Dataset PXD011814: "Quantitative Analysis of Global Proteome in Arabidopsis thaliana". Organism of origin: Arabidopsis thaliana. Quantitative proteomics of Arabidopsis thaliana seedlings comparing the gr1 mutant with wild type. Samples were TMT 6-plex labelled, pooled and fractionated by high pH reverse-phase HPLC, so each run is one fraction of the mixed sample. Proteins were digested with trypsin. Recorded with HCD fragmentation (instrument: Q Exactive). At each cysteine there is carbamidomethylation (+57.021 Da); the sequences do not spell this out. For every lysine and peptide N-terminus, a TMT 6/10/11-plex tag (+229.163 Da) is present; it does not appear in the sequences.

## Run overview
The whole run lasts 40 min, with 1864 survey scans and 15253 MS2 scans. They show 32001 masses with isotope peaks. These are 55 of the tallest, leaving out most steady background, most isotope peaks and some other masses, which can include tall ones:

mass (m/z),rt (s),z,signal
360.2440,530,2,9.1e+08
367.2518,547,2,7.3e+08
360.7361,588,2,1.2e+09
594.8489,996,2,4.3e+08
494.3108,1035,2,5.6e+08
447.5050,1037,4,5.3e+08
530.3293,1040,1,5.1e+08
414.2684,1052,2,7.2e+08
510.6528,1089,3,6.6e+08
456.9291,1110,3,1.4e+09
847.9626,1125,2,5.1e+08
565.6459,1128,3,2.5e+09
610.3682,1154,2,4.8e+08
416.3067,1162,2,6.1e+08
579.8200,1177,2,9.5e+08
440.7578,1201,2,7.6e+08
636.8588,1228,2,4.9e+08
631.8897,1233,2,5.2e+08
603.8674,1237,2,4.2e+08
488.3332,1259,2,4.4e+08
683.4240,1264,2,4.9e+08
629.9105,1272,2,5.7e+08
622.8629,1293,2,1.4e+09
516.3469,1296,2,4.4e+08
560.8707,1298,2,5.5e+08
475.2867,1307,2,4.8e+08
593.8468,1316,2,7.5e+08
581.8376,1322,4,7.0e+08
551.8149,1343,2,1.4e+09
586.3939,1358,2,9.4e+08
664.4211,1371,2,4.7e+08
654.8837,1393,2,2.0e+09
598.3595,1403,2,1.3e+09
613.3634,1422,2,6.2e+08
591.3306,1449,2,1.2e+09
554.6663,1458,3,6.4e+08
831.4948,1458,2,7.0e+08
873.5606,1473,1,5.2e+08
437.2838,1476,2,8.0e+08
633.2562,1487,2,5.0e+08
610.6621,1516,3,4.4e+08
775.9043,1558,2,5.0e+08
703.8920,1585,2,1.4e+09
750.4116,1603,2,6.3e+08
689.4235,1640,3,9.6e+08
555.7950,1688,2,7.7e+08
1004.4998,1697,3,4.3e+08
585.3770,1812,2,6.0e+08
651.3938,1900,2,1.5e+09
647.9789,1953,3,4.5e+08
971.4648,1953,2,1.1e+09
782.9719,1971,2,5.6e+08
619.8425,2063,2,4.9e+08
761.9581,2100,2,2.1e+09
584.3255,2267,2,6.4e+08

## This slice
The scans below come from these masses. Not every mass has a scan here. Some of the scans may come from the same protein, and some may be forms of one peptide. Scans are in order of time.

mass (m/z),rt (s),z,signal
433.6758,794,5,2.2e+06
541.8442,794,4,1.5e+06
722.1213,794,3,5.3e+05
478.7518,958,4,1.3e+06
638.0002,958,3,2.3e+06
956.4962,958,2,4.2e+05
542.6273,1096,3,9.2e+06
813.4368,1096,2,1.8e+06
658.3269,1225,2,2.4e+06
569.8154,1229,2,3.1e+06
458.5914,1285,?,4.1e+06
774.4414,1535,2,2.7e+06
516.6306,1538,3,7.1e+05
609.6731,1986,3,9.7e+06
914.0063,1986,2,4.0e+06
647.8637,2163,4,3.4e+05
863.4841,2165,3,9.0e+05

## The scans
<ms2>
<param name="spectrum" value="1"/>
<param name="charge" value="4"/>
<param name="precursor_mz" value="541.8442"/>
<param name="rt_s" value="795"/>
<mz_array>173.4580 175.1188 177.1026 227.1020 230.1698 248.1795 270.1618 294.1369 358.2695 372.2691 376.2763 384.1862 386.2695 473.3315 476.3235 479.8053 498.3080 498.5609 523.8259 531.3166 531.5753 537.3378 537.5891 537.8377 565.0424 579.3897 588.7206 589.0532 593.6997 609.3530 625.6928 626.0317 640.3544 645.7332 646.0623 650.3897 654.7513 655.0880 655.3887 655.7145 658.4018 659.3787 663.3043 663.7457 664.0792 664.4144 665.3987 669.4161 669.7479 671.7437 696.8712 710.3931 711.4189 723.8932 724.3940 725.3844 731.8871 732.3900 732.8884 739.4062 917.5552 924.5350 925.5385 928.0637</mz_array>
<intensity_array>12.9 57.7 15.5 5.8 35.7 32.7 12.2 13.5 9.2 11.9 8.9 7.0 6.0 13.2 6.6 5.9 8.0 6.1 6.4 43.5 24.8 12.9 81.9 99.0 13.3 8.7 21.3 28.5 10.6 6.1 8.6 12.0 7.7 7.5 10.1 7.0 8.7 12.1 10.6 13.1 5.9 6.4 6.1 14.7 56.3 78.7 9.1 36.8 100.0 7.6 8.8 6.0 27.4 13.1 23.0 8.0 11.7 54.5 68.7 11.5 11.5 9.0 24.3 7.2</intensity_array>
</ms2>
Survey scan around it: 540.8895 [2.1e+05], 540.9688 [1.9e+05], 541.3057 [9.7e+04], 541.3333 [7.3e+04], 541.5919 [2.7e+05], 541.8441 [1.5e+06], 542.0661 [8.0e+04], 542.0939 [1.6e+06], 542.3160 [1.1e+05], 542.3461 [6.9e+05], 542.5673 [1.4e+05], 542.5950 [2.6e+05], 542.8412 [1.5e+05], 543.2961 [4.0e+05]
Assignments: 175.1188 y1, 230.1698 tag ion, 358.2695 a1, 372.2691 b2^2, 384.1862 y3-NH3, 386.2695 b1, 537.3378 precursor-H2O^4, 537.5891 precursor-NH3^4, 537.8377 precursor-NH3^4 13C, 565.0424 b9^3, 588.7206 b10^3, 589.0532 b10^3 13C, 593.6997 y12^3, 664.0792 b12^3, 664.4144 b12^3 13C, 711.4189 y11^2, 739.4062 y7
Best candidate: RKPVEKPVAAPER - 0.95

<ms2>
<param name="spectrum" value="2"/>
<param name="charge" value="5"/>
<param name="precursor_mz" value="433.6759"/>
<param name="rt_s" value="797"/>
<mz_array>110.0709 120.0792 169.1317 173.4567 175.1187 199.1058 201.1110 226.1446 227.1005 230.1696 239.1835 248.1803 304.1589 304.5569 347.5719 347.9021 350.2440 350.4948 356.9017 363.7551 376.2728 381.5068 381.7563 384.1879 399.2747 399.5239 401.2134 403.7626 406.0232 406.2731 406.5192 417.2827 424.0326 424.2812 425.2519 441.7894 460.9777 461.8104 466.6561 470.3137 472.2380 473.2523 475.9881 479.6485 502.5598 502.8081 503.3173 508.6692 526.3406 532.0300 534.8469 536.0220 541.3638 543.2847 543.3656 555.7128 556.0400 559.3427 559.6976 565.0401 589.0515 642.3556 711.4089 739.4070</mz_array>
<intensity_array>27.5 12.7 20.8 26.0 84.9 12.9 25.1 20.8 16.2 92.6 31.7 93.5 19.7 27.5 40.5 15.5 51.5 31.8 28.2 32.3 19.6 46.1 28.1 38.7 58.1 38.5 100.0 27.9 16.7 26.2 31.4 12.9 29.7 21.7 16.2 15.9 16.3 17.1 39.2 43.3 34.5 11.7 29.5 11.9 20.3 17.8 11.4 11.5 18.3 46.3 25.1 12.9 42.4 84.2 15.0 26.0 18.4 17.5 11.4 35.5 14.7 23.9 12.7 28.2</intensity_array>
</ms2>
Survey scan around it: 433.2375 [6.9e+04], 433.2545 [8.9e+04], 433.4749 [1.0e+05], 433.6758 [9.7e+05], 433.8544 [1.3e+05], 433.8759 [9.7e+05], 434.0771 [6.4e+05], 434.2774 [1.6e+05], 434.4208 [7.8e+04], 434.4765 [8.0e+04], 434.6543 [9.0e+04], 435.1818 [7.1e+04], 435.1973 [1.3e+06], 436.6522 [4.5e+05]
The same neutral mass as scan 1, at another charge and at about the same time. Recurring here: scan 1's b9^3, y1 and y7.
Assignments: 175.1187 y1, 201.1110 y3^2, 230.1696 tag ion, 304.1589 y2, 356.9017 b5^3, 363.7551 b2-NH3^2, 384.1879 y3-NH3, 401.2134 y3, 461.8104 b4-NH3^2, 475.9881 b6^3, 526.3406 b5-NH3^2, 534.8469 b5^2, 541.3638 b8^3, 543.2847 y5, 565.0401 b9^3, 642.3556 y6, 739.4070 y7
Best candidate: RKPVEKPVAAPER - 0.99

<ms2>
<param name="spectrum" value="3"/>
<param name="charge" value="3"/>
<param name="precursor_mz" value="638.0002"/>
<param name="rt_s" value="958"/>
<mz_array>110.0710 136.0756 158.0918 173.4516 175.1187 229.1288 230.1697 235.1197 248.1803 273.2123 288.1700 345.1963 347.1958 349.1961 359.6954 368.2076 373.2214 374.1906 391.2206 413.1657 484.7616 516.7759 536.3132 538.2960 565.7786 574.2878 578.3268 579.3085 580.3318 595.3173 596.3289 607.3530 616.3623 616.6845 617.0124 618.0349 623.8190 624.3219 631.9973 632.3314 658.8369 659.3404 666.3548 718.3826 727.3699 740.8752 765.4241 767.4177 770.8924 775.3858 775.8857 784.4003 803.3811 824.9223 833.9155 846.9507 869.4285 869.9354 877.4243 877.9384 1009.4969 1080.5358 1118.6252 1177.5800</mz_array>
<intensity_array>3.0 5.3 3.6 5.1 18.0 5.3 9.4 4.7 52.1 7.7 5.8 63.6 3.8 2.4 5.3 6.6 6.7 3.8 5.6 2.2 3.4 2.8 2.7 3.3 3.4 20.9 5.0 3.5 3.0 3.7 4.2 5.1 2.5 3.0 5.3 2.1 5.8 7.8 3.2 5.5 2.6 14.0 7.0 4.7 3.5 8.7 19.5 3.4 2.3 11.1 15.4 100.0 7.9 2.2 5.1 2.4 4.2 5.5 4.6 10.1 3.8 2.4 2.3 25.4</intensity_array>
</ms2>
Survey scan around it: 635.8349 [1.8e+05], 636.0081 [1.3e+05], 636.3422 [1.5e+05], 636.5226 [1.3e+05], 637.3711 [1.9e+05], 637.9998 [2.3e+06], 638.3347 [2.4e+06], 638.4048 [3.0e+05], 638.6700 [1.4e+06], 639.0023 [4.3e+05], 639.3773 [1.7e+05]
Assignments: 110.0710 immonium H, 136.0756 immonium Y, 158.0918 y1-NH3, 175.1187 y1, 229.1288 y2-NH3, 230.1697 tag ion, 235.1197 internal PH, 345.1963 b1, 359.6954 b4-NH3^2, 368.2076 b4^2, 391.2206 internal PHR, 413.1657 internal PAED, 516.7759 b7^2, 565.7786 b8-NH3^2, 574.2878 b8^2, 579.3085 b3, 595.3173 y5, 623.8190 b9^2, 624.3219 b9^2 13C, 631.9973 precursor-H2O^3, 632.3314 precursor-NH3^3, 658.8369 y12-NH3^2, 659.3404 b10^2, 666.3548 y6, 718.3826 b4-NH3, 727.3699 y13-NH3^2, 740.8752 b11^2, 765.4241 y7, 775.3858 b12-H2O^2, 775.8857 b12-NH3^2, 784.4003 b12^2, 824.9223 b13-H2O^2, 833.9155 b13^2, 869.4285 b14^2, 869.9354 b14^2 13C, 1009.4969 y9, 1080.5358 y10, 1177.5800 y11
Best candidate: DPHRPAEDVAYSVAR - 0.99

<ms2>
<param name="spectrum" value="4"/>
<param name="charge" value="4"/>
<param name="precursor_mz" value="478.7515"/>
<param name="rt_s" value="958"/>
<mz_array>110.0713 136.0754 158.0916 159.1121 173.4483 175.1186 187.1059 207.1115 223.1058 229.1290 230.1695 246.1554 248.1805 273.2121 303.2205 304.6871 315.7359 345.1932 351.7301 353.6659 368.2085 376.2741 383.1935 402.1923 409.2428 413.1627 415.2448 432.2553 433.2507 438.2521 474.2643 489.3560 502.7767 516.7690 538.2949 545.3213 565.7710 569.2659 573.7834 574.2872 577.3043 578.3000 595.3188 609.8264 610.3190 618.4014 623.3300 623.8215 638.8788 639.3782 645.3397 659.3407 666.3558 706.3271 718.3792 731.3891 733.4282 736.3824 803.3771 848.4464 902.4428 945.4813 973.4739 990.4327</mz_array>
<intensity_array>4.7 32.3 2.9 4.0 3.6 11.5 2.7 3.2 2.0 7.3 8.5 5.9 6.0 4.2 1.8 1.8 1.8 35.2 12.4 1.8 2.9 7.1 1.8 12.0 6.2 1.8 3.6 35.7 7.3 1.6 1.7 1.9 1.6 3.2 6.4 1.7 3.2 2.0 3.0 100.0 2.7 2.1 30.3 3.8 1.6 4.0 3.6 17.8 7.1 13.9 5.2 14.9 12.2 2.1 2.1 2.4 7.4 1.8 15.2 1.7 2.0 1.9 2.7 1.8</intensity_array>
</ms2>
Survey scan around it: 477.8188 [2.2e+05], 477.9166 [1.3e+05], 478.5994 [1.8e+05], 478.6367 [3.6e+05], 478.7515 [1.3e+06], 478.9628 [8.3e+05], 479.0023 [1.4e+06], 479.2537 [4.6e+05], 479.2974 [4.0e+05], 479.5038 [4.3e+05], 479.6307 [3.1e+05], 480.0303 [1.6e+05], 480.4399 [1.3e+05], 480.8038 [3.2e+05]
Same neutral mass as scan 3, in a different charge state and at about the same time. Shared peaks include scan 3's b4^2, b7^2, b8^2, b9^2, b10^2, y1, y5 and y6.
Assignments: 110.0713 immonium H, 136.0754 immonium Y, 158.0916 y1-NH3, 159.1121 internal SV-CO, 175.1186 y1, 187.1059 internal SV, 229.1290 y2-NH3, 230.1695 tag ion, 246.1554 y2, 345.1932 b1, 368.2085 b4^2, 383.1935 b8^3, 413.1627 internal PAED, 432.2553 y4, 516.7690 b7^2, 565.7710 b8-NH3^2, 574.2872 b8^2, 577.3043 y5-H2O, 595.3188 y5, 623.8215 b9^2, 659.3407 b10^2, 666.3558 y6, 718.3792 b4-NH3
Best candidate: DPHRPAEDVAYSVAR - 0.99

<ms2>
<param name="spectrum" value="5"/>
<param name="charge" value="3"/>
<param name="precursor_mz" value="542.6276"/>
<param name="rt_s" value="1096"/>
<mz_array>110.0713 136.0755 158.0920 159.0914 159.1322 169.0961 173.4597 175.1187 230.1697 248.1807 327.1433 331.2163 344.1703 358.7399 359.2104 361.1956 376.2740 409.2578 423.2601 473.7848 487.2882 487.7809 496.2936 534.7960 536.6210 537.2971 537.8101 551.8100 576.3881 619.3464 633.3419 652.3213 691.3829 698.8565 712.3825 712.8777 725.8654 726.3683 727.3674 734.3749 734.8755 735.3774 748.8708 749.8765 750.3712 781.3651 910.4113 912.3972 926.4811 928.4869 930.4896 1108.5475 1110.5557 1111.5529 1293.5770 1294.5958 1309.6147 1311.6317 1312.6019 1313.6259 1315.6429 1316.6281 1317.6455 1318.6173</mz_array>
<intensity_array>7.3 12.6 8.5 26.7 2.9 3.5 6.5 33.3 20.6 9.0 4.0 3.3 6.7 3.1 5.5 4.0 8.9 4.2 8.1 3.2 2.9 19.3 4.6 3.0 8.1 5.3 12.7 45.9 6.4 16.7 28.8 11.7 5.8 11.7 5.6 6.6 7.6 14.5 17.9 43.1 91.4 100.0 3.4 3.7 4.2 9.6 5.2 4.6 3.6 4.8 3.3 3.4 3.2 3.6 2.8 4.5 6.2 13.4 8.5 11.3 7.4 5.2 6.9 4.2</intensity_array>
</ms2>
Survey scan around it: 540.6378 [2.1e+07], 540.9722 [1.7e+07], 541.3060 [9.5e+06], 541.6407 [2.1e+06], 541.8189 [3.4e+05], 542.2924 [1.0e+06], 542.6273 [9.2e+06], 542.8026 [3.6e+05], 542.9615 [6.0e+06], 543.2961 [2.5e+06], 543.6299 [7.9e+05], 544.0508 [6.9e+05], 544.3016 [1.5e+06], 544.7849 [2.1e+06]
Assignments: 136.0755 immonium Y, 158.0920 y1-NH3, 159.0914 immonium W, 175.1187 y1, 230.1697 tag ion, 331.2163 a1, 344.1703 y2-NH3, 358.7399 b2^2, 359.2104 b1, 361.1956 y2, 423.2601 b3^2, 487.7809 b4^2, 536.6210 precursor-H2O^3, 551.8100 b5^2, 633.3419 b6^2, 652.3213 y4, 726.3683 b7^2, 781.3651 y5, 910.4113 y6
Best candidate: EKEEQYWR - 0.99

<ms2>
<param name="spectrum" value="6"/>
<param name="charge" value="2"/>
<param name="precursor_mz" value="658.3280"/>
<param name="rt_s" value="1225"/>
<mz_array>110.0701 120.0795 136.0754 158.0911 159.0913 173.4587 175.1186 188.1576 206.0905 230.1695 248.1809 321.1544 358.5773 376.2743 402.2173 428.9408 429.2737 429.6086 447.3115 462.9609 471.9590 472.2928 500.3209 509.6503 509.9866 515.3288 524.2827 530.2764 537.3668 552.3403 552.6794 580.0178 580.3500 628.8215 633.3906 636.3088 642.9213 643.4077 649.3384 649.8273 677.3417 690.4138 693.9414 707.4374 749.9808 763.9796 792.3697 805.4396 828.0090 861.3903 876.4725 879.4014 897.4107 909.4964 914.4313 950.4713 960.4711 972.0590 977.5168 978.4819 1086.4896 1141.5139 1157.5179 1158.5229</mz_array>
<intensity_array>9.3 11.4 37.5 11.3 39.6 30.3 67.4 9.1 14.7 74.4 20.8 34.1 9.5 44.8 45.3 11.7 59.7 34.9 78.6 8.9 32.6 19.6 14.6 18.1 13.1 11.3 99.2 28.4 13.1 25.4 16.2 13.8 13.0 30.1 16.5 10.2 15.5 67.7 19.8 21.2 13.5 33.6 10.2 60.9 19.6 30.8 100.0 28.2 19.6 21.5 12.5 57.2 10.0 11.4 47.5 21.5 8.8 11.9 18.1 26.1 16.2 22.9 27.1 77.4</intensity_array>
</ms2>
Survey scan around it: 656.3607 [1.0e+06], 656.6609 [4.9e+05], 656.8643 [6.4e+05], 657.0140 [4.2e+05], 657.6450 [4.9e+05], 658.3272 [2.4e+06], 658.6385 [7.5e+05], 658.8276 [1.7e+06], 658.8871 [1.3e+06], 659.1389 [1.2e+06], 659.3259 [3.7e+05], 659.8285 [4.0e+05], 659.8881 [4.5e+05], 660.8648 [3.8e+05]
Assignments: 120.0795 immonium F, 136.0754 immonium Y, 158.0911 y1-NH3, 175.1186 y1, 230.1695 tag ion, 321.1544 y2-NH3, 402.2173 b2, 524.2827 y4, 530.2764 b3, 677.3417 b4, 792.3697 b5, 861.3903 b6-H2O, 879.4014 b6, 897.4107 y7-NH3, 914.4313 y7, 950.4713 a7, 960.4711 b7-H2O, 978.4819 b7
Best candidate: GDQFDSVYR - 0.99

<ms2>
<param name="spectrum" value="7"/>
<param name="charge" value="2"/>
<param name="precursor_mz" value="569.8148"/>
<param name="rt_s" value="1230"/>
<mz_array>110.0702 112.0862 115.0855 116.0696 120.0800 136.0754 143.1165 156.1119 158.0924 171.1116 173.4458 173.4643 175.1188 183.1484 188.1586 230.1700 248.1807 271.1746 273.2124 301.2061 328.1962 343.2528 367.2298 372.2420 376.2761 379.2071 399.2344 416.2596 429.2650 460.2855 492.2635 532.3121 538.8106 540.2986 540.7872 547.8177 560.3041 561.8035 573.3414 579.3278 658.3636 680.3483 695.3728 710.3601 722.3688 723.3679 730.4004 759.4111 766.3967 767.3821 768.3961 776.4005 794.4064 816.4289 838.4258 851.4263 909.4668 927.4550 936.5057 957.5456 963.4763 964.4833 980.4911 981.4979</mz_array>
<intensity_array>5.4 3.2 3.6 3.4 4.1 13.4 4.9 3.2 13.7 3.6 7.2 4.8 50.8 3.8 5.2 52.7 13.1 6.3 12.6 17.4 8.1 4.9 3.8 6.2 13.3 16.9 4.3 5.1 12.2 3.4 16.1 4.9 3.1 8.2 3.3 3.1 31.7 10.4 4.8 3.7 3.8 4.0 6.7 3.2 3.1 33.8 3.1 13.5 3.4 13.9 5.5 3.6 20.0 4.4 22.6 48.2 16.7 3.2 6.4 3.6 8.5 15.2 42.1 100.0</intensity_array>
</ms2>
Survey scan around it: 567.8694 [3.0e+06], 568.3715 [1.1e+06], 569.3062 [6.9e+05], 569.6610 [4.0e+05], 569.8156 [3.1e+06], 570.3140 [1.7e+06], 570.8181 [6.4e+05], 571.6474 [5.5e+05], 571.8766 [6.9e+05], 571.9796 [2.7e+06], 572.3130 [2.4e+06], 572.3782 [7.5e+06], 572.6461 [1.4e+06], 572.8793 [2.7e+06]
Assignments: 112.0862 immonium R-NH3, 136.0754 immonium Y, 143.1165 internal GL-CO, 158.0924 y1-NH3, 171.1116 internal GL, 175.1188 y1, 230.1700 tag ion, 271.1746 y2-NH3, 273.2124 a1, 301.2061 b1, 328.1962 y3-NH3, 372.2420 b2, 399.2344 y4-NH3, 416.2596 y4, 429.2650 b3, 532.3121 a4, 560.3041 b4, 579.3278 y5, 695.3728 a5, 710.3601 y6, 723.3679 b5, 767.3821 y7, 776.4005 b6-H2O, 794.4064 b6, 838.4258 y8, 851.4263 b7
Best candidate: AAGMYAGLR - 0.99

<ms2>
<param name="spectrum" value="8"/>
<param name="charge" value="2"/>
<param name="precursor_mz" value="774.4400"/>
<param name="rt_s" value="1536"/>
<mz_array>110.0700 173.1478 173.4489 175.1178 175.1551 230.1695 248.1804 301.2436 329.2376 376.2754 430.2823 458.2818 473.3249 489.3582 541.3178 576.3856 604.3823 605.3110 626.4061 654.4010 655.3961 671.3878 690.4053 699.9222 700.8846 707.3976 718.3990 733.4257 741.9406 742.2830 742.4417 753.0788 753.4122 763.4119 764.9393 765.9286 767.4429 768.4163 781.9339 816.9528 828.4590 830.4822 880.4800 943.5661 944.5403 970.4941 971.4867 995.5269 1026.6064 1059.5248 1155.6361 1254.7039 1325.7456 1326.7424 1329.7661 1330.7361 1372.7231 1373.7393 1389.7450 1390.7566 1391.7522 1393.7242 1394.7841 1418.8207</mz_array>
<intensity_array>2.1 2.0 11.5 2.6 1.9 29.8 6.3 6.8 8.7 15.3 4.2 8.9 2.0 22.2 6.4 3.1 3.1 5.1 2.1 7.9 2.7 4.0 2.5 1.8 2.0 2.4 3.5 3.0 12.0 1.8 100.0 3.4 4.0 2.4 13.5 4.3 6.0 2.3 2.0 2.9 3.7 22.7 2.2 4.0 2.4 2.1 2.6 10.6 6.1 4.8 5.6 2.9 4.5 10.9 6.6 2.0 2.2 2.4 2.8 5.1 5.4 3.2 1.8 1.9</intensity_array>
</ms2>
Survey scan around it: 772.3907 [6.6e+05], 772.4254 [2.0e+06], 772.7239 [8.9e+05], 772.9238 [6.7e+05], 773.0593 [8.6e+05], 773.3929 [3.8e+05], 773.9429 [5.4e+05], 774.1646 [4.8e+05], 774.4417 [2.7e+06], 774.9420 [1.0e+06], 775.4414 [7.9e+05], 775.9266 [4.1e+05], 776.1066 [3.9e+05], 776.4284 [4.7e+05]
Assignments: 230.1695 tag ion, 301.2436 a1, 329.2376 b1, 376.2754 y1, 430.2823 a2, 458.2818 b2, 489.3582 y2, 541.3178 b3-CH4SO, 604.3823 y3, 605.3110 b3, 654.4010 b4-CH4SO, 690.4053 a4, 718.3990 b4, 733.4257 y4, 742.4417 precursor-CH4SO^2, 765.9286 precursor-NH3^2, 830.4822 y5, 943.5661 y6, 995.5269 b7-CH4SO, 1026.6064 y7-CH4SO, 1059.5248 b7, 1155.6361 y8-CH4SO
Best candidate: VEM(+15.99)LPEDLK - 0.99

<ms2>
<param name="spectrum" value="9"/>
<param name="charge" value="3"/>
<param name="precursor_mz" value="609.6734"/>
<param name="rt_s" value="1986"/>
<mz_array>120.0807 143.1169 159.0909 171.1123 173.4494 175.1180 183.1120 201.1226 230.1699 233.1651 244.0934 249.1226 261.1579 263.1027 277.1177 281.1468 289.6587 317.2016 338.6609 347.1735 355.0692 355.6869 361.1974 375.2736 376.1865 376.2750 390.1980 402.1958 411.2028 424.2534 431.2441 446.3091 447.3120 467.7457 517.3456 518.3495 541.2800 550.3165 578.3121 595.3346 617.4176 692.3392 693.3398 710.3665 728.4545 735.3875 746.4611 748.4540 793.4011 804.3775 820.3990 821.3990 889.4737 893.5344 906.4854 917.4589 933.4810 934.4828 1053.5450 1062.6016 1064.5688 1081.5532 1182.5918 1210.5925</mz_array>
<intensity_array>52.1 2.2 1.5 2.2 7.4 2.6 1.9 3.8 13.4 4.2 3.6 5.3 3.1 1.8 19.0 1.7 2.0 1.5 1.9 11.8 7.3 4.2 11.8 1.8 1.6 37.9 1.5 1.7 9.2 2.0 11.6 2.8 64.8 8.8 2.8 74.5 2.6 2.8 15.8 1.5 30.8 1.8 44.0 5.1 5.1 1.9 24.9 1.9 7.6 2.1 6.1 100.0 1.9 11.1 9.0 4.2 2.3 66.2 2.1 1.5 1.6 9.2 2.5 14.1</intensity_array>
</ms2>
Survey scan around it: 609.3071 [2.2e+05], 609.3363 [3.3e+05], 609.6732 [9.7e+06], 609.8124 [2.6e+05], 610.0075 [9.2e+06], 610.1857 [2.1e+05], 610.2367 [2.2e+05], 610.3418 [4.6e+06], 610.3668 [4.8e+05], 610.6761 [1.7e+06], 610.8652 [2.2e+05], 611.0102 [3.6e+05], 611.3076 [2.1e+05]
Assignments: 120.0807 immonium F, 143.1169 internal VA-CO, 171.1123 internal VA, 230.1699 tag ion, 233.1651 internal LF-CO, 244.0934 internal DQ, 249.1226 internal FE-CO, 261.1579 internal LF, 263.1027 internal FD, 277.1177 internal FE, 317.2016 b1, 376.1865 internal FEV, 376.2750 y1, 431.2441 b2, 447.3120 y2, 518.3495 y3, 550.3165 a3, 578.3121 b3, 617.4176 y4, 693.3398 b4, 728.4545 y5-H2O, 746.4611 y5, 793.4011 a5, 804.3775 b5-NH3, 821.3990 b5, 893.5344 y6, 906.4854 a6, 917.4589 b6-NH3, 934.4828 b6, 1081.5532 b7, 1182.5918 a8, 1210.5925 b8
Best candidate: SNFDQLFEVAAK - 0.99

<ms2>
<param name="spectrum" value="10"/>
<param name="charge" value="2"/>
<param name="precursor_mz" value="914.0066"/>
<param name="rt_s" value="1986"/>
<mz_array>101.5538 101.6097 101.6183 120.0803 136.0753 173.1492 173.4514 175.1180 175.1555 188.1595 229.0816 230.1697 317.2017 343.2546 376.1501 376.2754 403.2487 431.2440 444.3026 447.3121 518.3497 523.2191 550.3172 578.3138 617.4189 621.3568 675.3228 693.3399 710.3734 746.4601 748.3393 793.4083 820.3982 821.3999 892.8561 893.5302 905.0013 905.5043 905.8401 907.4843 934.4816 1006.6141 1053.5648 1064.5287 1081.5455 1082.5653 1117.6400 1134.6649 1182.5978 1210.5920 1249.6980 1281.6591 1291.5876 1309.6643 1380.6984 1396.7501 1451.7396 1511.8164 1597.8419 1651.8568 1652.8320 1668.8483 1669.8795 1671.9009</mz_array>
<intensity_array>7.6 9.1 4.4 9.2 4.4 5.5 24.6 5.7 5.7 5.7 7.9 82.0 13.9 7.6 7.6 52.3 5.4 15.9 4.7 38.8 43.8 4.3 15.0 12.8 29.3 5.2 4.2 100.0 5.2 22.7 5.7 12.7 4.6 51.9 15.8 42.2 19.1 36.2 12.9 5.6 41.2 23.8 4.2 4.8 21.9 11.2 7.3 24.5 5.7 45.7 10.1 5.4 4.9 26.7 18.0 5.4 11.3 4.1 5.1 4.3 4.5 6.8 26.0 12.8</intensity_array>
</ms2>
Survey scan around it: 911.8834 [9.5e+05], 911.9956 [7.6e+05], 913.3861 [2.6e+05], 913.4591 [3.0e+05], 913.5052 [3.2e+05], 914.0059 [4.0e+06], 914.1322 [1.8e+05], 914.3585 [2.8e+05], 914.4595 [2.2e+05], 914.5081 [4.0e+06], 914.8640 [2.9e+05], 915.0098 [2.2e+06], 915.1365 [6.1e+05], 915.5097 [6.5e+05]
Same neutral mass as scan 9, in a different charge state and at about the same time. Shared peaks include scan 9's b7, b8, y1, y2, y3, y4, y5 and y6.
Assignments: 120.0803 immonium F, 230.1697 tag ion, 317.2017 b1, 376.2754 y1, 403.2487 a2, 431.2440 b2, 447.3121 y2, 518.3497 y3, 550.3172 a3, 578.3138 b3, 617.4189 y4, 675.3228 b4-H2O, 693.3399 b4, 746.4601 y5, 793.4083 a5, 821.3999 b5, 893.5302 y6, 905.0013 precursor-H2O^2, 905.5043 precursor-H2O^2 13C, 934.4816 b6, 1006.6141 y7, 1064.5287 b7-NH3, 1081.5455 b7, 1117.6400 y8-NH3, 1134.6649 y8, 1182.5978 a8, 1210.5920 b8, 1249.6980 y9, 1281.6591 a9, 1309.6643 b9, 1380.6984 b10, 1451.7396 b11
Best candidate: SNFDQLFEVAAK - 0.99

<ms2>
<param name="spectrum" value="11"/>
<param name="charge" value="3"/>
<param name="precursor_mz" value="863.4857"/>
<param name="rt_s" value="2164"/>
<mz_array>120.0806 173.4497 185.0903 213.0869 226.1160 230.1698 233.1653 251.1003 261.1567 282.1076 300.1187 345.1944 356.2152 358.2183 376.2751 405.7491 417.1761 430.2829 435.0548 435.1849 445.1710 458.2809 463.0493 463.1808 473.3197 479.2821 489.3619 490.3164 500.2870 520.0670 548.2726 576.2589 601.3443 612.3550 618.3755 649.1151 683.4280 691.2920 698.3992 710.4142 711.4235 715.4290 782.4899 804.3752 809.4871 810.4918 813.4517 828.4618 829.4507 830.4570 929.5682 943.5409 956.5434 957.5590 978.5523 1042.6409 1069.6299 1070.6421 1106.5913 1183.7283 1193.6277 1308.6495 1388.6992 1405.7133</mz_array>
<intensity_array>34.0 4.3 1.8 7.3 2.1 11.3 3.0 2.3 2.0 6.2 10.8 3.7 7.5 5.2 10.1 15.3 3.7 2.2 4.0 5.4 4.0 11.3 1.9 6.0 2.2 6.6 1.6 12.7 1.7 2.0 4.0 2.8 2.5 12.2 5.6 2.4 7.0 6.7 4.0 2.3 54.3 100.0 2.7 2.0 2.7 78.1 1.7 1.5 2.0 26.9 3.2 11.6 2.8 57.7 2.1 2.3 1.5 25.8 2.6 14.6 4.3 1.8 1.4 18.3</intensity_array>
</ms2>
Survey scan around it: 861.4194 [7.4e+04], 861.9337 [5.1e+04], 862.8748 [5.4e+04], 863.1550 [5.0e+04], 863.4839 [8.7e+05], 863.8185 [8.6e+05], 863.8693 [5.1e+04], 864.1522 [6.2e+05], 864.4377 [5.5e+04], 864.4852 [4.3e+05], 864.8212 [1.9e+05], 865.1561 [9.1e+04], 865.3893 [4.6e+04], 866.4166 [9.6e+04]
Assignments: 120.0806 immonium F, 185.0903 internal PD-CO, 213.0869 internal PD, 226.1160 internal PQ, 230.1698 tag ion, 251.1003 internal SY, 282.1076 internal PDS-H2O, 300.1187 internal PDS, 345.1944 b1, 358.2183 y4^2, 376.2751 y1, 430.2829 a2, 458.2809 b2, 463.1808 internal PDSY, 490.3164 y2, 500.2870 internal PGVVF, 601.3443 y3-NH3, 612.3550 b4, 618.3755 y3, 683.4280 a5, 691.2920 internal PDSYID, 698.3992 y4-NH3, 711.4235 b5, 715.4290 y4, 810.4918 b6, 830.4570 y5, 929.5682 a7, 943.5409 y6, 957.5590 b7, 1042.6409 a8, 1070.6421 b8, 1183.7283 b9, 1193.6277 y8, 1308.6495 y9, 1388.6992 y10-NH3, 1405.7133 y10
Best candidate: DLPGVVFILPDSYIDPQNK - 0.99

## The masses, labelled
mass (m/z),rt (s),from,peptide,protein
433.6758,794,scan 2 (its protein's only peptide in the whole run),RKPVEKPVAAPER,Nuclear transport factor 2 (NTF2) family protein with RNA binding (RRM-RBD-RNP motifs) domain-containing protein (F4IT98) (rests on one peptide)
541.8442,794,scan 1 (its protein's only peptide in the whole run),RKPVEKPVAAPER,Nuclear transport factor 2 (NTF2) family protein with RNA binding (RRM-RBD-RNP motifs) domain-containing protein (F4IT98) (rests on one peptide)
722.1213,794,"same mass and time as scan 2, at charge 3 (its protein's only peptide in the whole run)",RKPVEKPVAAPER,Nuclear transport factor 2 (NTF2) family protein with RNA binding (RRM-RBD-RNP motifs) domain-containing protein (F4IT98) (rests on one peptide)
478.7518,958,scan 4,DPHRPAEDVAYSVAR,BGAL10
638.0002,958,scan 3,DPHRPAEDVAYSVAR,BGAL10
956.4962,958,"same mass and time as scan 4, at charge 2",DPHRPAEDVAYSVAR,BGAL10
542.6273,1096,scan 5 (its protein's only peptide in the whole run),EKEEQYWR,Coiled-coil domain-containing protein (A0A178WLE6) (rests on one peptide)
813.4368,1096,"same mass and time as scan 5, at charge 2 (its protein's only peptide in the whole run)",EKEEQYWR,Coiled-coil domain-containing protein (A0A178WLE6) (rests on one peptide)
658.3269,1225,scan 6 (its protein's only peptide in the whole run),GDQFDSVYR,a variant or close relative of GSTZ1 (rests on one peptide)
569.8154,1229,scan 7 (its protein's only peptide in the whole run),AAGMYAGLR,At2g37500 (rests on one peptide)
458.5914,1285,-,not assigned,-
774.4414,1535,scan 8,VEM(+15.99)LPEDLK,BGAL10
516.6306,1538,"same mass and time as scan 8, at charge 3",VEM(+15.99)LPEDLK,BGAL10
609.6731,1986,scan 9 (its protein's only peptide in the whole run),SNFDQLFEVAAK,PFD5 (rests on one peptide)
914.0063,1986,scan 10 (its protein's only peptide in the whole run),SNFDQLFEVAAK,PFD5 (rests on one peptide)
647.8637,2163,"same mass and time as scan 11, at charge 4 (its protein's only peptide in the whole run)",DLPGVVFILPDSYIDPQNK,MORF1 (rests on one peptide)
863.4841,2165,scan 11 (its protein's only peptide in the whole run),DLPGVVFILPDSYIDPQNK,MORF1 (rests on one peptide)

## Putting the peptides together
- Scans 3, 4 and 8: 2 peptides of Beta-galactosidase 10 (BGAL10, Q9FN08). These scans cover residues 270-284 and 429-437 of its 741 residues.